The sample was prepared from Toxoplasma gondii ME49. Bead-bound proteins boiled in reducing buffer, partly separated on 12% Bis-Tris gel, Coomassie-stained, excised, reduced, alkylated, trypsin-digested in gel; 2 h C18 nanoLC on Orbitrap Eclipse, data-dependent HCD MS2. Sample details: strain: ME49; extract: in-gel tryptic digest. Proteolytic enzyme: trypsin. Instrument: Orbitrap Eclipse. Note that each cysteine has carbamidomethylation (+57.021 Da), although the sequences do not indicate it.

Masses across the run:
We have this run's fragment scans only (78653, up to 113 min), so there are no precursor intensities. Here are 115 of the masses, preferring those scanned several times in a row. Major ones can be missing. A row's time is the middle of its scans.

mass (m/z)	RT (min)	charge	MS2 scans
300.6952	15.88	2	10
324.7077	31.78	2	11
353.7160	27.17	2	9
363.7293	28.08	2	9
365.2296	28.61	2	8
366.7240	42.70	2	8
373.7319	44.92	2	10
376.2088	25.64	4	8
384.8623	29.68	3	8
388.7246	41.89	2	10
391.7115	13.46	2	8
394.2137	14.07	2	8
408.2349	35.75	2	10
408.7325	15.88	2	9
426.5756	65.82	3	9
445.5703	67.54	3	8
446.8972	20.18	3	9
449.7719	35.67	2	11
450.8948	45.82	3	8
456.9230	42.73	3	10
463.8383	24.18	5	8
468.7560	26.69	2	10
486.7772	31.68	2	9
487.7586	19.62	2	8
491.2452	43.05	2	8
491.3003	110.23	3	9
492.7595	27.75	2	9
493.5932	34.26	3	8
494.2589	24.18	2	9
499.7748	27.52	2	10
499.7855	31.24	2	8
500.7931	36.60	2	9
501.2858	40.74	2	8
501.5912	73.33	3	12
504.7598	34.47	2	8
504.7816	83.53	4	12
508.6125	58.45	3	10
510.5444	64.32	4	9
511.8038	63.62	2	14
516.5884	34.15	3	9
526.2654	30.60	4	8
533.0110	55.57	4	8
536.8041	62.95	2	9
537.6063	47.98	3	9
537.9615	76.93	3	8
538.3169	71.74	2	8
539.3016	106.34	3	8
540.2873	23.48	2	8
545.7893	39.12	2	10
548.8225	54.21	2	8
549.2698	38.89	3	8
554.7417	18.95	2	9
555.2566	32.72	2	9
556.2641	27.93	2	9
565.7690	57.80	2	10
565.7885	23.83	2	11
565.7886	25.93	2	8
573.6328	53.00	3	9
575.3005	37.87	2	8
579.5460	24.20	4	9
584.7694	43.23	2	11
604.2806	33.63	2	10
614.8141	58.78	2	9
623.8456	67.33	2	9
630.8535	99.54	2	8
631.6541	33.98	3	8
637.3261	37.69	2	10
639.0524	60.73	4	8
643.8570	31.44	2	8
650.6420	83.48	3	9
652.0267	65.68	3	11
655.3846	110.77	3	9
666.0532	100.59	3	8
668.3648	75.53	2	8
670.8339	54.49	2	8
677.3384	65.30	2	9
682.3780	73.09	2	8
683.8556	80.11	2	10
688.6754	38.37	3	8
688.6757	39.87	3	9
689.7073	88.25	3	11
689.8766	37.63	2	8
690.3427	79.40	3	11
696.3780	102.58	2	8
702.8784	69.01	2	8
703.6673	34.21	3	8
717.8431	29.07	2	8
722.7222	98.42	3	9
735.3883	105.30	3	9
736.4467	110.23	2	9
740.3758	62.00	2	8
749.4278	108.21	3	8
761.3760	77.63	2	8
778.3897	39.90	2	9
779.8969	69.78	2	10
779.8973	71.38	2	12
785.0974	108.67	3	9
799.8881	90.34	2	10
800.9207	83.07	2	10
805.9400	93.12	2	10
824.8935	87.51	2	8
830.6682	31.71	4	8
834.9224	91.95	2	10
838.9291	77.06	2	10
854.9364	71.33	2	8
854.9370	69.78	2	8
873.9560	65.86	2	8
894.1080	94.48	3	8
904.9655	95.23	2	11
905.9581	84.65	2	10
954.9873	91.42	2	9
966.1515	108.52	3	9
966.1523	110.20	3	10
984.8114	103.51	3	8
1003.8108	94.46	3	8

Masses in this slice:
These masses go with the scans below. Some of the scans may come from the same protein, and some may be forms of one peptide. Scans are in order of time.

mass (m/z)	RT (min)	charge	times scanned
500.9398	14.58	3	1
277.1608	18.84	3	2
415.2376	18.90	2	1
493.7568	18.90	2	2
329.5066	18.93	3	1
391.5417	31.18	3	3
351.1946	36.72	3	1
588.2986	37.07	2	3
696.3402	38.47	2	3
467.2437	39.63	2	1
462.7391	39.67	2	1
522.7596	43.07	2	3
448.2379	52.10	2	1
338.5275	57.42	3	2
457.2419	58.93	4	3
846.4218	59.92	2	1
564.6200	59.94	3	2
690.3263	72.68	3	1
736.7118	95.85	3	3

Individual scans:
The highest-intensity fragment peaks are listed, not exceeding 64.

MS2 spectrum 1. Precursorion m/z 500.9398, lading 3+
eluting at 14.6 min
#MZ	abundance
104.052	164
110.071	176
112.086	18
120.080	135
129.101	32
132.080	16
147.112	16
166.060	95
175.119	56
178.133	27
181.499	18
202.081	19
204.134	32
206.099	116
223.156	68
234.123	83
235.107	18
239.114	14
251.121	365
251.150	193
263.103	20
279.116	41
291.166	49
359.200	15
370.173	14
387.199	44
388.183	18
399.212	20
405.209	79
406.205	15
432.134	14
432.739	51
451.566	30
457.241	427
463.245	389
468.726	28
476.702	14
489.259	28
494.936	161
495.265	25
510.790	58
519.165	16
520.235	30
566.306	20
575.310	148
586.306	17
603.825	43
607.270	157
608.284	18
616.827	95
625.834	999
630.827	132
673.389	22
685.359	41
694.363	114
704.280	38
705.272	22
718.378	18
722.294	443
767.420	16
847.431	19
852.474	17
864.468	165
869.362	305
Assignment: LHTERPPSALHSR
Chance of being right: 0.99
Close rivals: none close
Protein: Coatomer protein complex, subunit alpha, putative (TGME49_240650, A0A125YGM1)
Peak identities: y1 175.12, y3 399.21, y7 767.42, y8 864.47, y8++ 432.74, y9++ 510.79, y10++ 575.31, y11++ 625.83, y12++ 694.36, y12+++ 463.25, b2 251.15, b9++ 495.27, y5-NH3 566.31, y11-H2O++ 616.83, y12-H2O++ 685.36, a2 223.16, precursor-H2O+++ 494.94, TER internal 387.20, imm. H 110.07, imm. R-NH3 112.09
Likely co-fragmented peptide: MFDSDNSGK, charge 2, m/z 500.71; its peaks: y1 147.11, y2 204.13, b2 279.12, y3 291.17, y4 405.21, y5 520.24, y6 607.27, y7 722.29, y8 869.36

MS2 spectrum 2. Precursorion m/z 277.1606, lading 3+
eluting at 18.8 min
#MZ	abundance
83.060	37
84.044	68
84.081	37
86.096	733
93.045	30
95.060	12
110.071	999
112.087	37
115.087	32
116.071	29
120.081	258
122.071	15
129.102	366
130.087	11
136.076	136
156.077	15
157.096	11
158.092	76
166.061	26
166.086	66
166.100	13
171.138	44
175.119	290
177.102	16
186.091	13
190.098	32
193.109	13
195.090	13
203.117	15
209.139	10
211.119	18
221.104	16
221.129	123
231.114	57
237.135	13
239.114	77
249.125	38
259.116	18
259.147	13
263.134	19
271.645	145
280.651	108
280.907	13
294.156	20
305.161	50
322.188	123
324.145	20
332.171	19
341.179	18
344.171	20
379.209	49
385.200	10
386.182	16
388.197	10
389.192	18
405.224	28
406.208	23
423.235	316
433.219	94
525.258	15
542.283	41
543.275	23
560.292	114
Assignment: IGVHTFR
Chance of being right: 0.95
Close rivals: none close
Protein: Coatomer protein complex, subunit alpha, putative (TGME49_240650, A0A125YGM1)
Peak identities: y1 175.12, y2 322.19, y3 423.24, y4 560.29, y4++ 280.65, y1-NH3 158.09, y2-NH3 305.16, y3-H2O 405.22, y3-NH3 406.21, y3-H2O++ 203.12, y4-H2O 542.28, y4-H2O++ 271.65, GV-CO internal 129.10, GV internal 157.10, VH-CO internal 209.14, HT-CO internal 211.12, HT-H2O internal 221.10, TF-CO internal 221.13, TF-H2O internal 231.11, VH internal 237.14, HT internal 239.11, TF internal 249.13, GVH internal 294.16, HTF internal 386.18, imm. L/I 86.10, imm. H 110.07, imm. R-NH3 112.09, imm. F 120.08

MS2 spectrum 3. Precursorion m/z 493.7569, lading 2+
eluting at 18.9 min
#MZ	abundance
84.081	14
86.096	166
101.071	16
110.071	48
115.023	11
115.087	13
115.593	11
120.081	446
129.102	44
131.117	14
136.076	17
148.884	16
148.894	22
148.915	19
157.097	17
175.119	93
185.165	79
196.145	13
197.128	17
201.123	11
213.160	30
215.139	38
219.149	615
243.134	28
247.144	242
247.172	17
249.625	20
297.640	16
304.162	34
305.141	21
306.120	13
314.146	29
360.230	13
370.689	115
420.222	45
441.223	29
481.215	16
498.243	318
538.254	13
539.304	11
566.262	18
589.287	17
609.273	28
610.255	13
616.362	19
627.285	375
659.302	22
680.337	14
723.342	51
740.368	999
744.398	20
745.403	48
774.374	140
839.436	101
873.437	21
Assignment: FVLEGHER
Chance of being right: 0.99
Close rivals: none close
Protein: Coatomer protein complex, subunit alpha, putative (TGME49_240650, A0A125YGM1)
Peak identities: y1 175.12, y2 304.16, y3 441.22, y4 498.24, y4++ 249.63, y5 627.29, y5++ 314.15, y6 740.37, y6++ 370.69, y7 839.44, y7++ 420.22, b2 247.14, b3 360.23, y4-NH3 481.22, y5-H2O 609.27, y5-NH3 610.26, y5-H2O++ 305.14, y6-NH3 723.34, a2 219.15, VL-CO internal 185.17, VL internal 213.16, LE-CO internal 215.14, LE internal 243.13, imm. L/I 86.10, imm. H 110.07, imm. F 120.08

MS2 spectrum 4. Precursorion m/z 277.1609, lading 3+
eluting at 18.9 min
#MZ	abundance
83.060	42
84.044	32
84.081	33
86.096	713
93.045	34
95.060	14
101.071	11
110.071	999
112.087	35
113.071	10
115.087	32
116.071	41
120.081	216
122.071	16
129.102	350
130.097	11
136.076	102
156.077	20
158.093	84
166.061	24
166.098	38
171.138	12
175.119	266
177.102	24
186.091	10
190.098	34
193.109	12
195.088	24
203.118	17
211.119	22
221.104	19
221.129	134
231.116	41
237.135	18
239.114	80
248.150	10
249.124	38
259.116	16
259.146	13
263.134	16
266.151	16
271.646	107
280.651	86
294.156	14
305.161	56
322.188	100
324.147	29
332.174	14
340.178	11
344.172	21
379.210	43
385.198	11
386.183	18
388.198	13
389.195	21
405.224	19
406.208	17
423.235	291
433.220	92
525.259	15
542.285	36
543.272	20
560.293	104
The same precursor as scan 2 and at about the same time. Recurring here: scan 2's y1, y2, y3, y4 and y4++.
Assignment: IGVHTFR
Chance of being right: 0.95
Close rivals: none close
Protein: Coatomer protein complex, subunit alpha, putative (TGME49_240650, A0A125YGM1)
Peak identities: y1 175.12, y2 322.19, y3 423.24, y4 560.29, y4++ 280.65, y1-NH3 158.09, y2-NH3 305.16, y3-H2O 405.22, y3-NH3 406.21, y3-H2O++ 203.12, y4-H2O 542.29, y4-NH3 543.27, y4-H2O++ 271.65, HT-CO internal 211.12, HT-H2O internal 221.10, TF-CO internal 221.13, VH internal 237.14, HT internal 239.11, TF internal 249.12, GVH internal 294.16, HTF internal 386.18, imm. L/I 86.10, imm. H 110.07, imm. R-NH3 112.09, imm. F 120.08

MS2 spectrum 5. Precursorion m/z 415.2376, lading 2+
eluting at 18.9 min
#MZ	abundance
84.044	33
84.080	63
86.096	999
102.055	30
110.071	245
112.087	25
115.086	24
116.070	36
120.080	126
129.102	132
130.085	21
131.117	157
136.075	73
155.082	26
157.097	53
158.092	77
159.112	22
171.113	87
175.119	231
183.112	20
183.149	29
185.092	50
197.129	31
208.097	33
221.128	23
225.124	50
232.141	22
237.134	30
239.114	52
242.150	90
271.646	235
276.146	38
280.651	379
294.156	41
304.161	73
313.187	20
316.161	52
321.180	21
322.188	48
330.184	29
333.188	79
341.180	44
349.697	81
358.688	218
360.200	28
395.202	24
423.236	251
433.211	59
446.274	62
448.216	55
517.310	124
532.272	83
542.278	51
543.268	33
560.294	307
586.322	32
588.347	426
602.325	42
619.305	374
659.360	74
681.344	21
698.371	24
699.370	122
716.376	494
The same neutral mass as scan 4, at another charge and at about the same time. Recurring here: that scan's y1, y2, y3, y4 and y4++.
Assignment: IGVHTFR
Chance of being right: 0.99
Close rivals: none close
Protein: Coatomer protein complex, subunit alpha, putative (TGME49_240650, A0A125YGM1)
Peak identities: y1 175.12, y2 322.19, y3 423.24, y4 560.29, y4++ 280.65, y5 659.36, y5++ 330.18, y6 716.38, b2 171.11, y1-NH3 158.09, y4-H2O 542.28, y4-NH3 543.27, y4-H2O++ 271.65, y5-H2O++ 321.18, y6-H2O 698.37, GV-CO internal 129.10, GV internal 157.10, VH internal 237.13, HT internal 239.11, GVH internal 294.16, GVHT internal 395.20, imm. L/I 86.10, imm. H 110.07, imm. R-NH3 112.09, imm. F 120.08

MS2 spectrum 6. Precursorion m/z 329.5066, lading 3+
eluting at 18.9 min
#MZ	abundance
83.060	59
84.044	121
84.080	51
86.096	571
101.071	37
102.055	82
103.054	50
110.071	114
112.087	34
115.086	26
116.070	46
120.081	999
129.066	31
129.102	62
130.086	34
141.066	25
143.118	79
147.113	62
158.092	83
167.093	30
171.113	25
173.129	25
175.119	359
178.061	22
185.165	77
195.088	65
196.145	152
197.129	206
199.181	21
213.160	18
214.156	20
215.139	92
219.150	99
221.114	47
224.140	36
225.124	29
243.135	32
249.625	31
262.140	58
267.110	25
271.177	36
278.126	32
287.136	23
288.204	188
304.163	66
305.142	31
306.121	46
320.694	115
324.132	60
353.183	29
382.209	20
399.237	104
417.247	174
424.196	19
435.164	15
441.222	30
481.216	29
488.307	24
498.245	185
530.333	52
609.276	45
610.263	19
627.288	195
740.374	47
Same neutral mass as scan 3, in a different charge state and at about the same time. Recurring here: that scan's y1, y2, y3, y4, y4++, y5 and y6.
Assignment: FVLEGHER
Chance of being right: 0.99
Close rivals: none close
Protein: Coatomer protein complex, subunit alpha, putative (TGME49_240650, A0A125YGM1)
Peak identities: y1 175.12, y2 304.16, y3 441.22, y3++ 221.11, y4 498.25, y4++ 249.63, y5 627.29, y6 740.37, y1-NH3 158.09, y2-NH3 287.14, y3-NH3 424.20, y4-NH3 481.22, y5-H2O 609.28, y5-NH3 610.26, y5-H2O++ 305.14, a2 219.15, GH-CO internal 167.09, VL-CO internal 185.17, GH internal 195.09, VL internal 213.16, LE-CO internal 215.14, LE-H2O internal 225.12, LE internal 243.14, HE internal 267.11, EGH-H2O internal 306.12, EGH internal 324.13, imm. E-H2O 84.04, imm. L/I 86.10, imm. E 102.06, imm. H 110.07, imm. R-NH3 112.09, imm. F 120.08

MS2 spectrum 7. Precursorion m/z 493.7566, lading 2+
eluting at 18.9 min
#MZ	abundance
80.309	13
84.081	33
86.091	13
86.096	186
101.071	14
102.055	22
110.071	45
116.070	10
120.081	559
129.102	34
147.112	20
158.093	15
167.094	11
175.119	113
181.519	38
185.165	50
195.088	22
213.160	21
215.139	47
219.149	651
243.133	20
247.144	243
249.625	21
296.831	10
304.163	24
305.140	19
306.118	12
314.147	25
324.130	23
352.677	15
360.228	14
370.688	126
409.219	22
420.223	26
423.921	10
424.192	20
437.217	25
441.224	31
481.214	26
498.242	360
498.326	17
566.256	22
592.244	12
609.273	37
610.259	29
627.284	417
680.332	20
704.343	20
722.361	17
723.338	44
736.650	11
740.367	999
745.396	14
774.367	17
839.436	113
The same precursor as scan 3 and at about the same time. Recurring here: scan 3's y4, y4++, y5, y5++, y6, y6++, y7 and y7++.
Assignment: FVLEGHER
Chance of being right: 0.99
Close rivals: none close
Protein: Coatomer protein complex, subunit alpha, putative (TGME49_240650, A0A125YGM1)
Peak identities: y1 175.12, y2 304.16, y3 441.22, y4 498.24, y4++ 249.63, y5 627.28, y5++ 314.15, y6 740.37, y6++ 370.69, y7 839.44, y7++ 420.22, b2 247.14, b3 360.23, y1-NH3 158.09, y3-NH3 424.19, y4-NH3 481.21, y5-H2O 609.27, y5-NH3 610.26, y5-H2O++ 305.14, y6-H2O 722.36, y6-NH3 723.34, a2 219.15, GH-CO internal 167.09, VL-CO internal 185.17, GH internal 195.09, VL internal 213.16, LE-CO internal 215.14, LE internal 243.13, EGH-H2O internal 306.12, EGH internal 324.13, LEGH internal 437.22, imm. L/I 86.10, imm. E 102.06, imm. H 110.07, imm. F 120.08

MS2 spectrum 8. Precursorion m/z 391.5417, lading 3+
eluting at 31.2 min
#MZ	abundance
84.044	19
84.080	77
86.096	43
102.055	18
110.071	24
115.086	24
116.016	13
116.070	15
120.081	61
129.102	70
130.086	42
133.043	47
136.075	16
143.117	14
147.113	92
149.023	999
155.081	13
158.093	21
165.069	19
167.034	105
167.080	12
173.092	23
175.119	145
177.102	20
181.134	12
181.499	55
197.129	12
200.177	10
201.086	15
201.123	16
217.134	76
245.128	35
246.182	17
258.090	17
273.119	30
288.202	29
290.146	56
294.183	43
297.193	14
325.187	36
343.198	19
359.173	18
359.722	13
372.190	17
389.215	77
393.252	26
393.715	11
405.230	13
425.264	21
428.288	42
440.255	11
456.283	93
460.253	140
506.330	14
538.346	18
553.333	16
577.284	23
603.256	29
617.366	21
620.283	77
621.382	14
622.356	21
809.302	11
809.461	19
Assignment: KVDLPCAVDR
Chance of being right: 0.99
Close rivals: none close
Protein: Coatomer protein complex, subunit alpha, putative (TGME49_240650, A0A125YGM1)
Peak identities: y1 175.12, y2 290.15, y3 389.22, y4 460.25, y5 620.28, y6++ 359.17, b3 343.20, b4 456.28, b5 553.33, y1-NH3 158.09, y2-NH3 273.12, y3-NH3 372.19, y5-NH3 603.26, b3-H2O 325.19, a2 200.18, a4 428.29, imm. K-NH3 84.08, imm. L/I 86.10, imm. C(cam) 133.04

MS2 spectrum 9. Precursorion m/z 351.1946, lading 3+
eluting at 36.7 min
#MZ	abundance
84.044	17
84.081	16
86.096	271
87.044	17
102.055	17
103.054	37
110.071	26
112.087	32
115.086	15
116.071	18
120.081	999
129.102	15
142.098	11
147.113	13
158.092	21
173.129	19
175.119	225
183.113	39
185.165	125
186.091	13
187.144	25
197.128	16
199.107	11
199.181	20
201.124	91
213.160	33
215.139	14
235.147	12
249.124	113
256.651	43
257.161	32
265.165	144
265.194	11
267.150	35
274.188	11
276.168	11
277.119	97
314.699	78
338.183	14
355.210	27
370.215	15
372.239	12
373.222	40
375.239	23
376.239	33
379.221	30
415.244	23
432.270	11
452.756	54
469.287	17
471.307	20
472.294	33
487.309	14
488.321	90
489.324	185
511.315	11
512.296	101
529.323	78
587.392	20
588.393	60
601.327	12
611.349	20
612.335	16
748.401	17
Assignment: FFEVPTRR
Chance of being right: 0.99
Close rivals: none close
Protein: Coatomer protein complex, subunit alpha, putative (TGME49_240650, A0A125YGM1)
Peak identities: y1 175.12, y3 432.27, y4 529.32, y4++ 265.17, y5++ 314.70, y6++ 379.22, y7++ 452.76, y1-NH3 158.09, y3-NH3 415.24, y4-H2O 511.32, y4-NH3 512.30, y4-NH3++ 256.65, y6-H2O++ 370.22, a2 267.15, VP internal 197.13, PT internal 199.11, FE-CO internal 249.12, FE internal 277.12, PTR internal 355.21, imm. E-H2O 84.04, imm. E 102.06, imm. R-NH3 112.09, imm. F 120.08

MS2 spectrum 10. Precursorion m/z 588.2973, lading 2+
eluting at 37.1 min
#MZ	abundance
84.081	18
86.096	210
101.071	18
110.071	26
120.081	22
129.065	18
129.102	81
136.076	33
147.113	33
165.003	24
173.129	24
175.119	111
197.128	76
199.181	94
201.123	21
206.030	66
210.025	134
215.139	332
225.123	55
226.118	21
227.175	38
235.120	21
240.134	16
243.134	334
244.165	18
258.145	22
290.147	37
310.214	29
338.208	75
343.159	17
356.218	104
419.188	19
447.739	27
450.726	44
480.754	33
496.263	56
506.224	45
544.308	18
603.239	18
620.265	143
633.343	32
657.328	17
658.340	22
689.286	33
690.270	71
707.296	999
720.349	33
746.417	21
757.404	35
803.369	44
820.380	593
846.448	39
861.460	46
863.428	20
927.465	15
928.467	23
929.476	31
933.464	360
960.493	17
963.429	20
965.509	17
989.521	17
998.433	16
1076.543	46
Assignment: ELLISNSEDR
Chance of being right: 0.99
Close rivals: none close
Protein: Coatomer protein complex, subunit alpha, putative (TGME49_240650, A0A125YGM1)
Peak identities: y1 175.12, y2 290.15, y3 419.19, y4 506.22, y5 620.27, y6 707.30, y7 820.38, y8 933.46, b2 243.13, b3 356.22, b7 757.40, y5-NH3 603.24, y6-H2O 689.29, y6-NH3 690.27, b2-H2O 225.12, b3-H2O 338.21, a2 215.14, IS-CO internal 173.13, LL-CO internal 199.18, IS internal 201.12, LL internal 227.18, imm. L/I 86.10

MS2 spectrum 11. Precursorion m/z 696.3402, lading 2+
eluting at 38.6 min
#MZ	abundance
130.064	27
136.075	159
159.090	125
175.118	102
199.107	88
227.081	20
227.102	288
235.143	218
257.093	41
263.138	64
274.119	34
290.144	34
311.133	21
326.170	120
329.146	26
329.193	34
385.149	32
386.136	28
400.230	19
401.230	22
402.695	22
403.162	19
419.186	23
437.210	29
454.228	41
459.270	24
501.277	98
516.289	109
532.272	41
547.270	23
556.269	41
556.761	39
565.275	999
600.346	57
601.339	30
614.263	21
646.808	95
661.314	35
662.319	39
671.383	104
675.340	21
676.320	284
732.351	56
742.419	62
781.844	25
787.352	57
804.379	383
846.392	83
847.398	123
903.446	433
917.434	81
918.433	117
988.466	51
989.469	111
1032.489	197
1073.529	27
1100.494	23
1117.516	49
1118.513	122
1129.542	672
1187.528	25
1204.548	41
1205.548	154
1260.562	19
Assignment: VYPEVQCGGGGIR
Chance of being right: 0.99
Close rivals: none close
Protein: Coatomer protein complex, subunit alpha, putative (TGME49_240650, A0A125YGM1)
Peak identities: y1 175.12, y5 459.27, y6 516.29, y7 676.32, y8 804.38, y8++ 402.70, y9 903.45, y10 1032.49, y11 1129.54, y11++ 565.28, y12++ 646.81, b2 263.14, y8-NH3 787.35, y11-H2O++ 556.27, y11-NH3++ 556.76, a2 235.14, PE-CO internal 199.11, PE internal 227.10, PEV internal 326.17, PEVQ internal 454.23, PEVQC internal 614.26, imm. Y 136.08
Likely co-fragmented peptide: WSEAANAEIEDR, charge 2, m/z 695.82; its peaks: b2 274.12, y2 290.14, b3 403.16, y3 419.19, y4 532.27, y5 661.31, y6 732.35, y7 846.39, y8 917.43, y9 988.47, y10 1117.52, y11 1204.55

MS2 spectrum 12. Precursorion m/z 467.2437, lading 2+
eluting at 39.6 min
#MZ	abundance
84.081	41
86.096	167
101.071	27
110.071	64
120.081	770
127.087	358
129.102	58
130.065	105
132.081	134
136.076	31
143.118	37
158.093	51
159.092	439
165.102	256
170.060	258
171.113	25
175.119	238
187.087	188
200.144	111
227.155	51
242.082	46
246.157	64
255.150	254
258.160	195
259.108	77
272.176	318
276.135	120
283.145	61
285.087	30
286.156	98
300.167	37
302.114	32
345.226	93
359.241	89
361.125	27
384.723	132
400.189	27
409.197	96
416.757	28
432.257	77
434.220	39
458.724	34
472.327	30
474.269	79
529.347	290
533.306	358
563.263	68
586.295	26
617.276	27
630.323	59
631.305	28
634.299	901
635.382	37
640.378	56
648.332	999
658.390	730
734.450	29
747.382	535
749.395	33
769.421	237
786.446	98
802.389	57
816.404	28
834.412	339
Assignment: VWDTSGLR
Chance of being right: 0.99
Close rivals: none close
Protein: Coatomer protein complex, subunit alpha, putative (TGME49_240650, A0A125YGM1)
Peak identities: y1 175.12, y3 345.23, y4 432.26, y5 533.31, y6 648.33, y7 834.41, b2 286.16, y1-NH3 158.09, y6-H2O 630.32, y6-NH3 631.31, y7-H2O 816.40, y7-NH3++ 409.20, a2 258.16, imm. L/I 86.10, imm. W 159.09
Likely co-fragmented peptide: FQEGLIAR, charge 2, m/z 467.26; its peaks: y2 246.16, b2 276.14, y3 359.24, y4 472.33, y5 529.35, y6 658.39, y7 786.45

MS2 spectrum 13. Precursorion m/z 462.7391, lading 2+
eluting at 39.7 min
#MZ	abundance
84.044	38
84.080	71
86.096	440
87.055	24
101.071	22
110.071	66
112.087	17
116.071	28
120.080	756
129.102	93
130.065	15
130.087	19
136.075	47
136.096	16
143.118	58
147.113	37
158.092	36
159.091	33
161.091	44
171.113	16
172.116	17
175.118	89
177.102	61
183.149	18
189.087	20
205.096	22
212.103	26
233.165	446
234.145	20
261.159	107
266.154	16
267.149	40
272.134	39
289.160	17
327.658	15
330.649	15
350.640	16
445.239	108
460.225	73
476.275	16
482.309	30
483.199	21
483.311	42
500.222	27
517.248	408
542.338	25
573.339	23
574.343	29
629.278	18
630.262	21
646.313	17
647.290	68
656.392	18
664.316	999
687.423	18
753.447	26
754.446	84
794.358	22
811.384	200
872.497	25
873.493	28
Assignment: LFFGGNNR
Chance of being right: 0.99
Close rivals: none close
Protein: Coatomer protein complex, subunit alpha, putative (TGME49_240650, A0A125YGM1)
Peak identities: y1 175.12, y2 289.16, y4 460.23, y5 517.25, y6 664.32, y7 811.38, b2 261.16, y1-NH3 158.09, y2-NH3 272.13, y5-NH3 500.22, y6-NH3 647.29, y7-NH3 794.36, a2 233.17, FG-CO internal 177.10, FG internal 205.10, imm. L/I 86.10, imm. N 87.06, imm. R-NH3 112.09, imm. F 120.08

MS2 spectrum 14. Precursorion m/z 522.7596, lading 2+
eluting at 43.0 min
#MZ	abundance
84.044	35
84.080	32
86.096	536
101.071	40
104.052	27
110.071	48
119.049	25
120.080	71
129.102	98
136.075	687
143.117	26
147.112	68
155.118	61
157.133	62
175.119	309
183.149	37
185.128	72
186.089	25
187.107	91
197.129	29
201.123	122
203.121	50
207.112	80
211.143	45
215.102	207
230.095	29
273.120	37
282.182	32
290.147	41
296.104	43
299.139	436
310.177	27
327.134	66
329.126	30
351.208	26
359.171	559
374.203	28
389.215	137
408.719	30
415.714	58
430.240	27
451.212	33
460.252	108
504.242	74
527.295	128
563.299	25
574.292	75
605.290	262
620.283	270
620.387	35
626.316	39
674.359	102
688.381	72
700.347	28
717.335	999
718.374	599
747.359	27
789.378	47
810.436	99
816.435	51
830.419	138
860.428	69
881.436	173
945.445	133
Relative to scan 8, the neutral mass is about 128.10 Da lighter. Recurring here: that scan's y1, y2, y3, y4, y5 and y6++. Shifted by that mass: that scan's b3 to 215.10 (b2 here).
Assignment: VDLPCAVDR
Chance of being right: 0.99
Close rivals: none close
Protein: Coatomer protein complex, subunit alpha, putative (TGME49_240650, A0A125YGM1)
Peak identities: y1 175.12, y2 290.15, y3 389.22, y4 460.25, y5 620.28, y6 717.34, y6++ 359.17, y7 830.42, y7++ 415.71, y8 945.45, b2 215.10, y2-NH3 273.12, b3-H2O 310.18, a2 187.11, LP-CO internal 183.15, LP internal 211.14, PCA internal 329.13, imm. L/I 86.10

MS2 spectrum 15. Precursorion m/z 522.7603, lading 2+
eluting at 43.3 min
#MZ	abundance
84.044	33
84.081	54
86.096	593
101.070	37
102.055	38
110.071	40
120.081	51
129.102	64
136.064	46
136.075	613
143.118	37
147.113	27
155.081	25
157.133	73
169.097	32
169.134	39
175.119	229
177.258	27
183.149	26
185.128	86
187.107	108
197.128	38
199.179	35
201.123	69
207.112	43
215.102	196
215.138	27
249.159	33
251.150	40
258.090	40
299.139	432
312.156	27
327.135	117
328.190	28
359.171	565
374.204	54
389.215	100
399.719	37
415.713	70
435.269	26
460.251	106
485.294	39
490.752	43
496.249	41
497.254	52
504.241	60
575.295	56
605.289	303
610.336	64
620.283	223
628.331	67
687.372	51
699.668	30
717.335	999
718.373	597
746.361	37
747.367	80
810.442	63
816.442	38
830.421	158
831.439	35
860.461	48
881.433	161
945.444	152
The same precursor as scan 14 and at about the same time. Shared peaks include that scan's y3, y4, y5, y6, y6++, y7, y7++ and y8.
Assignment: VDLPCAVDR
Chance of being right: 0.99
Close rivals: none close
Protein: Coatomer protein complex, subunit alpha, putative (TGME49_240650, A0A125YGM1)
Peak identities: y1 175.12, y3 389.22, y4 460.25, y5 620.28, y6 717.34, y6++ 359.17, y7 830.42, y7++ 415.71, y8 945.44, b2 215.10, b3 328.19, a2 187.11, PC internal 258.09, imm. L/I 86.10

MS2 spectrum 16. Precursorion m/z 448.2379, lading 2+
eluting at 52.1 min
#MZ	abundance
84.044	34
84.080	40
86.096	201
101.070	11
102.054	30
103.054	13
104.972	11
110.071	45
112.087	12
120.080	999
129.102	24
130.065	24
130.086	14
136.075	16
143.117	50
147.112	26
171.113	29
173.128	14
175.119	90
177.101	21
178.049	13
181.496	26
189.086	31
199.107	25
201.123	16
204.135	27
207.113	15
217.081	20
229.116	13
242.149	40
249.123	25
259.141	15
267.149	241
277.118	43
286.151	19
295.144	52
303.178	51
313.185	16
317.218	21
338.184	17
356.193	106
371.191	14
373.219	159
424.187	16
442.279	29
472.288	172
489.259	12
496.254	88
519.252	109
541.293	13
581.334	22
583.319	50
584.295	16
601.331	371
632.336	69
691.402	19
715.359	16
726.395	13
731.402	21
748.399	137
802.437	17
Assignment: FFEVPTR
Chance of being right: 0.99
Close rivals: none close
Protein: Coatomer protein complex, subunit alpha, putative (TGME49_240650, A0A125YGM1)
Peak identities: y1 175.12, y3 373.22, y4 472.29, y5 601.33, y6 748.40, b2 295.14, b3 424.19, y2-NH3 259.14, y3-NH3 356.19, y5-H2O 583.32, a2 267.15, PT internal 199.11, EV-CO internal 201.12, EV internal 229.12, FE-CO internal 249.12, FE internal 277.12, imm. E-H2O 84.04, imm. E 102.05, imm. R-NH3 112.09, imm. F 120.08
Likely co-fragmented peptide: AVLQEAVLSEQR, charge 3, m/z 448.25; its peaks: b2 171.11, y2 303.18, y4 519.25, y5 632.34, y6 731.40, y7 802.44

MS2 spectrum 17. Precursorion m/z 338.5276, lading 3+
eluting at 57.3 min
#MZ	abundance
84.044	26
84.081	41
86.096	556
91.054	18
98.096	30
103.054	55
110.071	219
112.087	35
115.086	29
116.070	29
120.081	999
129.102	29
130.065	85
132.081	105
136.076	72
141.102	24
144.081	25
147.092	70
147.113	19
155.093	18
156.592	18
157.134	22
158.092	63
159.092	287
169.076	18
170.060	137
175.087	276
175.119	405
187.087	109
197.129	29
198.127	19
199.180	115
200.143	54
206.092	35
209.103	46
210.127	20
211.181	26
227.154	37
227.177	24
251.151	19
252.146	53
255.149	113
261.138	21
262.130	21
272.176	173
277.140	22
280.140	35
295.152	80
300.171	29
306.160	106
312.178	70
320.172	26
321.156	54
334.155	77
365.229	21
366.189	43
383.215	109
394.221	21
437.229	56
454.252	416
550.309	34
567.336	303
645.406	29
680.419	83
Assignment: FWIIAAHR
Chance of being right: 0.99
Close rivals: none close
Protein: Coatomer protein complex, subunit alpha, putative (TGME49_240650, A0A125YGM1)
Peak identities: y1 175.12, y2 312.18, y2++ 156.59, y3 383.22, y4 454.25, y5 567.34, y6 680.42, b2 334.16, y1-NH3 158.09, y2-NH3 295.15, y3-NH3 366.19, y4-NH3 437.23, y5-NH3 550.31, a2 306.16, II-CO internal 199.18, AH internal 209.10, II internal 227.18, WI-CO internal 272.18, AAH internal 280.14, WI internal 300.17, imm. L/I 86.10, imm. H 110.07, imm. R-NH3 112.09, imm. F 120.08, imm. W 159.09

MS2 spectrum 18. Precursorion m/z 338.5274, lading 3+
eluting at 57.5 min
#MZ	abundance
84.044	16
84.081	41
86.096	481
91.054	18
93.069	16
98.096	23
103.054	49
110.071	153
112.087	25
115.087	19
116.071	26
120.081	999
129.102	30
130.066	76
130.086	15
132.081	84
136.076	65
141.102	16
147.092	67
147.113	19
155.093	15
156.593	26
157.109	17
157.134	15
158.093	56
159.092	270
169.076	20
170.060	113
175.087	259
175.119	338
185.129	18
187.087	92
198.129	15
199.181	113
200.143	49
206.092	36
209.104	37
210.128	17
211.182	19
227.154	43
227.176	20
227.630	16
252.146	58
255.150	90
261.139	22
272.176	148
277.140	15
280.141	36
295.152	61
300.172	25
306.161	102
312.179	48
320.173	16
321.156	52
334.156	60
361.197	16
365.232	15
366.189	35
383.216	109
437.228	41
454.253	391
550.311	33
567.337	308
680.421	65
Same precursor as scan 17 and at about the same time. The peaks in common include that scan's b2, y1, y2, y2++, y3, y4, y5 and y6.
Assignment: FWIIAAHR
Chance of being right: 0.99
Close rivals: none close
Protein: Coatomer protein complex, subunit alpha, putative (TGME49_240650, A0A125YGM1)
Peak identities: y1 175.12, y2 312.18, y2++ 156.59, y3 383.22, y4 454.25, y4++ 227.63, y5 567.34, y6 680.42, b2 334.16, y1-H2O 157.11, y1-NH3 158.09, y2-NH3 295.15, y3-NH3 366.19, y4-NH3 437.23, y5-NH3 550.31, a2 306.16, IA-CO internal 157.13, IA internal 185.13, II-CO internal 199.18, AH internal 209.10, II internal 227.18, WI-CO internal 272.18, AAH internal 280.14, WI internal 300.17, imm. L/I 86.10, imm. H 110.07, imm. R-NH3 112.09, imm. F 120.08, imm. W 159.09

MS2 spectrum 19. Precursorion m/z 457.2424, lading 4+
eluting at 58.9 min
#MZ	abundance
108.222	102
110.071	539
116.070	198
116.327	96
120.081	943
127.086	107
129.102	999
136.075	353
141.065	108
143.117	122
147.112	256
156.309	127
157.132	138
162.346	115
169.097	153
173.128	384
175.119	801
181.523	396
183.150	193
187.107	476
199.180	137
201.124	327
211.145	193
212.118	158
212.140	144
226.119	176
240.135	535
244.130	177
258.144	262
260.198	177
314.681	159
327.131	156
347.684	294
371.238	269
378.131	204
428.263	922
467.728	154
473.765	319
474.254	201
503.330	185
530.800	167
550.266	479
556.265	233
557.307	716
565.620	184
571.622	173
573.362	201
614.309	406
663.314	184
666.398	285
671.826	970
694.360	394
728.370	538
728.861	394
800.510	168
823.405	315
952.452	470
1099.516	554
Assignment: IGSLIDKFEEHEGPVR
Chance of being right: 0.99
Close rivals: none close
Protein: Coatomer protein complex, subunit alpha, putative (TGME49_240650, A0A125YGM1)
Peak identities: y1 175.12, y3 371.24, y4 428.26, y5 557.31, y6 694.36, y6++ 347.68, y7 823.41, y8 952.45, y9 1099.52, y9++ 550.27, y10++ 614.31, y11++ 671.83, y15+++ 571.62, b3 258.14, b13++ 728.37, y8-H2O++ 467.73, y11-NH3++ 663.31, b3-H2O 240.14, a2 143.12, SL-CO internal 173.13, SL internal 201.12, DK internal 244.13, imm. H 110.07, imm. F 120.08

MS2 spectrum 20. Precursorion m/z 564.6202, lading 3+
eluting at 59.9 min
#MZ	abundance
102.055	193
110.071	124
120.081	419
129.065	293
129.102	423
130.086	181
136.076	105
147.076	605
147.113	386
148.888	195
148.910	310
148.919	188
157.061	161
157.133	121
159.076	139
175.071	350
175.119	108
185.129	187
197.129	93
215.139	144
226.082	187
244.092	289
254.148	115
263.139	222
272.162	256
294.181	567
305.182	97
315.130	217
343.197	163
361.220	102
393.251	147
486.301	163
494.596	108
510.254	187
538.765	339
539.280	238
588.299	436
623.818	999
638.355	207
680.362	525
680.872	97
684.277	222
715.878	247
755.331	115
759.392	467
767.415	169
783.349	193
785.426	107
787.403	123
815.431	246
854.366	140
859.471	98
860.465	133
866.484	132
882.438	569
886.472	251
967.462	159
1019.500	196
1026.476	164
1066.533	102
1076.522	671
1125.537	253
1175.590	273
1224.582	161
Assignment: SSSALAVGHDSGMVVFK
Chance of being right: 0.99
Close rivals: none close
Protein: Coatomer protein complex, subunit alpha, putative (TGME49_240650, A0A125YGM1)
Peak identities: y1 147.11, y2 294.18, y3 393.25, y3++ 197.13, y7 767.42, y8 882.44, y9 1019.50, y9++ 510.25, y10 1076.52, y10++ 538.77, y11 1175.59, y11++ 588.30, y12++ 623.82, y13++ 680.36, y14++ 715.88, y15++ 759.39, b2 175.07, y1-H2O 129.10, y1-NH3 130.09, b2-H2O 157.06, b3-H2O 244.09, b4-H2O 315.13, a2 147.08, AL-CO internal 157.13, SA internal 159.08, AL internal 185.13, SAL-H2O internal 254.15, SAL internal 272.16, SALA internal 343.20, imm. H 110.07, imm. F 120.08

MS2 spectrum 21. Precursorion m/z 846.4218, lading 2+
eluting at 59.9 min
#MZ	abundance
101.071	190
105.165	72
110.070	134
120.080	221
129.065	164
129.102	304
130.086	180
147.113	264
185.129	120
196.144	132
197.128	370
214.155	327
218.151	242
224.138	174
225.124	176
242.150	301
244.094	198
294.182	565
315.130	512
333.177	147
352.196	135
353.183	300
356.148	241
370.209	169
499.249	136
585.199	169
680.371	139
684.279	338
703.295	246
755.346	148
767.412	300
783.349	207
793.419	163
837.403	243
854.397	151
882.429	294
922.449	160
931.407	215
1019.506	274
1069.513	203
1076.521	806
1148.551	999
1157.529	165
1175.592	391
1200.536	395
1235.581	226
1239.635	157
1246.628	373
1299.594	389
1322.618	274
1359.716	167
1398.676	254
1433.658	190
The same neutral mass as scan 20, in a different charge state and at about the same time. Recurring here: that scan's y1, y2, y7, y8, y9, y10 and y11.
Assignment: SSSALAVGHDSGMVVFK
Chance of being right: 0.99
Close rivals: none close
Protein: Coatomer protein complex, subunit alpha, putative (TGME49_240650, A0A125YGM1)
Peak identities: y1 147.11, y2 294.18, y6 680.37, y7 767.41, y8 882.43, y9 1019.51, y10 1076.52, y11 1175.59, y12 1246.63, y13 1359.72, b13 1200.54, b14 1299.59, b15 1398.68, y1-H2O 129.10, y1-NH3 130.09, b3-H2O 244.09, b4-H2O 315.13, b6-H2O 499.25, AL internal 185.13, imm. H 110.07, imm. F 120.08

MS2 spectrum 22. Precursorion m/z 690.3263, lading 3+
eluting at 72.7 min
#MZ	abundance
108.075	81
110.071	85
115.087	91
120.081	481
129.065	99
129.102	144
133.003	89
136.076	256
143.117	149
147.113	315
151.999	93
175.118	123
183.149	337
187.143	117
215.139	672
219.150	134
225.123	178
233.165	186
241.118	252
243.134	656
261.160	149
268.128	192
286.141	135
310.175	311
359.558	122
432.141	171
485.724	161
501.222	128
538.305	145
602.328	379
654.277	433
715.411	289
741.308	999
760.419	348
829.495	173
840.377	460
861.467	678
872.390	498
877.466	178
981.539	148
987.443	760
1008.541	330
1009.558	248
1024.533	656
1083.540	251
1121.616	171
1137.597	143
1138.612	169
Assignment: GIDFHSSQPLFVSGGDDYK
Chance of being right: 0.90
Close rivals: none close
Protein: Coatomer protein complex, subunit alpha, putative (TGME49_240650, A0A125YGM1)
Peak identities: y1 147.11, y2 310.18, y6 654.28, y7 741.31, y8 840.38, y9 987.44, b3 286.14, b8 872.39, y1-H2O 129.10, b3-H2O 268.13, a2 143.12, imm. H 110.07, imm. F 120.08, imm. Y 136.08

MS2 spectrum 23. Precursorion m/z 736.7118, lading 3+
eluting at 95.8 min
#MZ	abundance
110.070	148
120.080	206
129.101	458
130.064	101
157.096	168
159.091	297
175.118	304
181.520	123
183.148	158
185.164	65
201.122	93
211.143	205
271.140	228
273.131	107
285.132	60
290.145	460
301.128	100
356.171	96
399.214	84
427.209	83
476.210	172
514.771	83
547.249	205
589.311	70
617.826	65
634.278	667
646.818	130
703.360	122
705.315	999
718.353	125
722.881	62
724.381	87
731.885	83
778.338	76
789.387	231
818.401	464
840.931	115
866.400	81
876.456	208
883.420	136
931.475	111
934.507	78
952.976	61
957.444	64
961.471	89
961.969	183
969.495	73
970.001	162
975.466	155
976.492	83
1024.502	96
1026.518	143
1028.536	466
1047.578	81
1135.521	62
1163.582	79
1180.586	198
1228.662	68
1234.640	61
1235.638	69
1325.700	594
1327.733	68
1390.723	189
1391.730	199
Assignment: GVNWAAFHPSLPLIASAADDR
Chance of being right: 0.99
Close rivals: none close
Protein: Coatomer protein complex, subunit alpha, putative (TGME49_240650, A0A125YGM1)
Peak identities: y1 175.12, y2 290.15, y4 476.21, y5 547.25, y6 634.28, y7 705.32, y8 818.40, y9 931.48, y10 1028.54, y10++ 514.77, y12 1228.66, y13 1325.70, y14++ 731.89, y16++ 840.93, y17++ 876.46, y18++ 969.50, y19++ 1026.52, b2 157.10, b3 271.14, b8 883.42, b11 1180.59, b13 1390.72, y14-H2O++ 722.88, b8-NH3 866.40, a2 129.10, LP-CO internal 183.15, SL internal 201.12, LP internal 211.14, FH internal 285.13, NW internal 301.13, AFH internal 356.17, AAFH internal 427.21, imm. H 110.07, imm. F 120.08, imm. W 159.09, y18++ M+1 970.00, b13 M+1 1391.73
Likely co-fragmented peptide: KVSESYRPDVMIFQECWAEEVWR, charge 4, m/z 736.85; its peaks: y4 589.31, y5 718.35, y6 789.39, y7 975.47

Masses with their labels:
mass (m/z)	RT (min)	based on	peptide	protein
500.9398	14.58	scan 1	LHTERPPSALHSR	Coatomer protein complex, subunit alpha, putative (A0A125YGM1)
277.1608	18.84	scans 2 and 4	IGVHTFR	Coatomer protein complex, subunit alpha, putative (A0A125YGM1)
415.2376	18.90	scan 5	IGVHTFR	Coatomer protein complex, subunit alpha, putative (A0A125YGM1)
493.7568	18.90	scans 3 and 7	FVLEGHER	Coatomer protein complex, subunit alpha, putative (A0A125YGM1)
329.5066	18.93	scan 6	FVLEGHER	Coatomer protein complex, subunit alpha, putative (A0A125YGM1)
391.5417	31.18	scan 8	KVDLPCAVDR	Coatomer protein complex, subunit alpha, putative (A0A125YGM1)
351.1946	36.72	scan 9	FFEVPTRR	Coatomer protein complex, subunit alpha, putative (A0A125YGM1)
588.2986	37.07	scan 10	ELLISNSEDR	Coatomer protein complex, subunit alpha, putative (A0A125YGM1)
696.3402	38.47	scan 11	VYPEVQCGGGGIR	Coatomer protein complex, subunit alpha, putative (A0A125YGM1)
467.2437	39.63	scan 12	VWDTSGLR	Coatomer protein complex, subunit alpha, putative (A0A125YGM1)
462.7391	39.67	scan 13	LFFGGNNR	Coatomer protein complex, subunit alpha, putative (A0A125YGM1)
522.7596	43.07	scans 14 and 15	VDLPCAVDR	Coatomer protein complex, subunit alpha, putative (A0A125YGM1)
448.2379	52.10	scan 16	FFEVPTR	Coatomer protein complex, subunit alpha, putative (A0A125YGM1)
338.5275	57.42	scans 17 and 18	FWIIAAHR	Coatomer protein complex, subunit alpha, putative (A0A125YGM1)
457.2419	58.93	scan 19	IGSLIDKFEEHEGPVR	Coatomer protein complex, subunit alpha, putative (A0A125YGM1)
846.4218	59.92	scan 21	SSSALAVGHDSGMVVFK	Coatomer protein complex, subunit alpha, putative (A0A125YGM1)
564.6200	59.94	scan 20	SSSALAVGHDSGMVVFK	Coatomer protein complex, subunit alpha, putative (A0A125YGM1)
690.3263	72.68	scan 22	GIDFHSSQPLFVSGGDDYK	Coatomer protein complex, subunit alpha, putative (A0A125YGM1)
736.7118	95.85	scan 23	GVNWAAFHPSLPLIASAADDR	Coatomer protein complex, subunit alpha, putative (A0A125YGM1)

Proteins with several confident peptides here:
- Scans 1, 2, 3, 4, 5, 6, 7, 8, 9, 10, 11, 12, 13, 14, 15, 16, 17, 18, 19, 20, 21, 22 and 23: 16 peptides of Coatomer protein complex, subunit alpha, putative (TGME49_240650, A0A125YGM1). These scans cover residues 43-77, 164-171, 210-238, 273-282, 293-299, 305-342, 487-504 and 515-535 of its 1300 residues.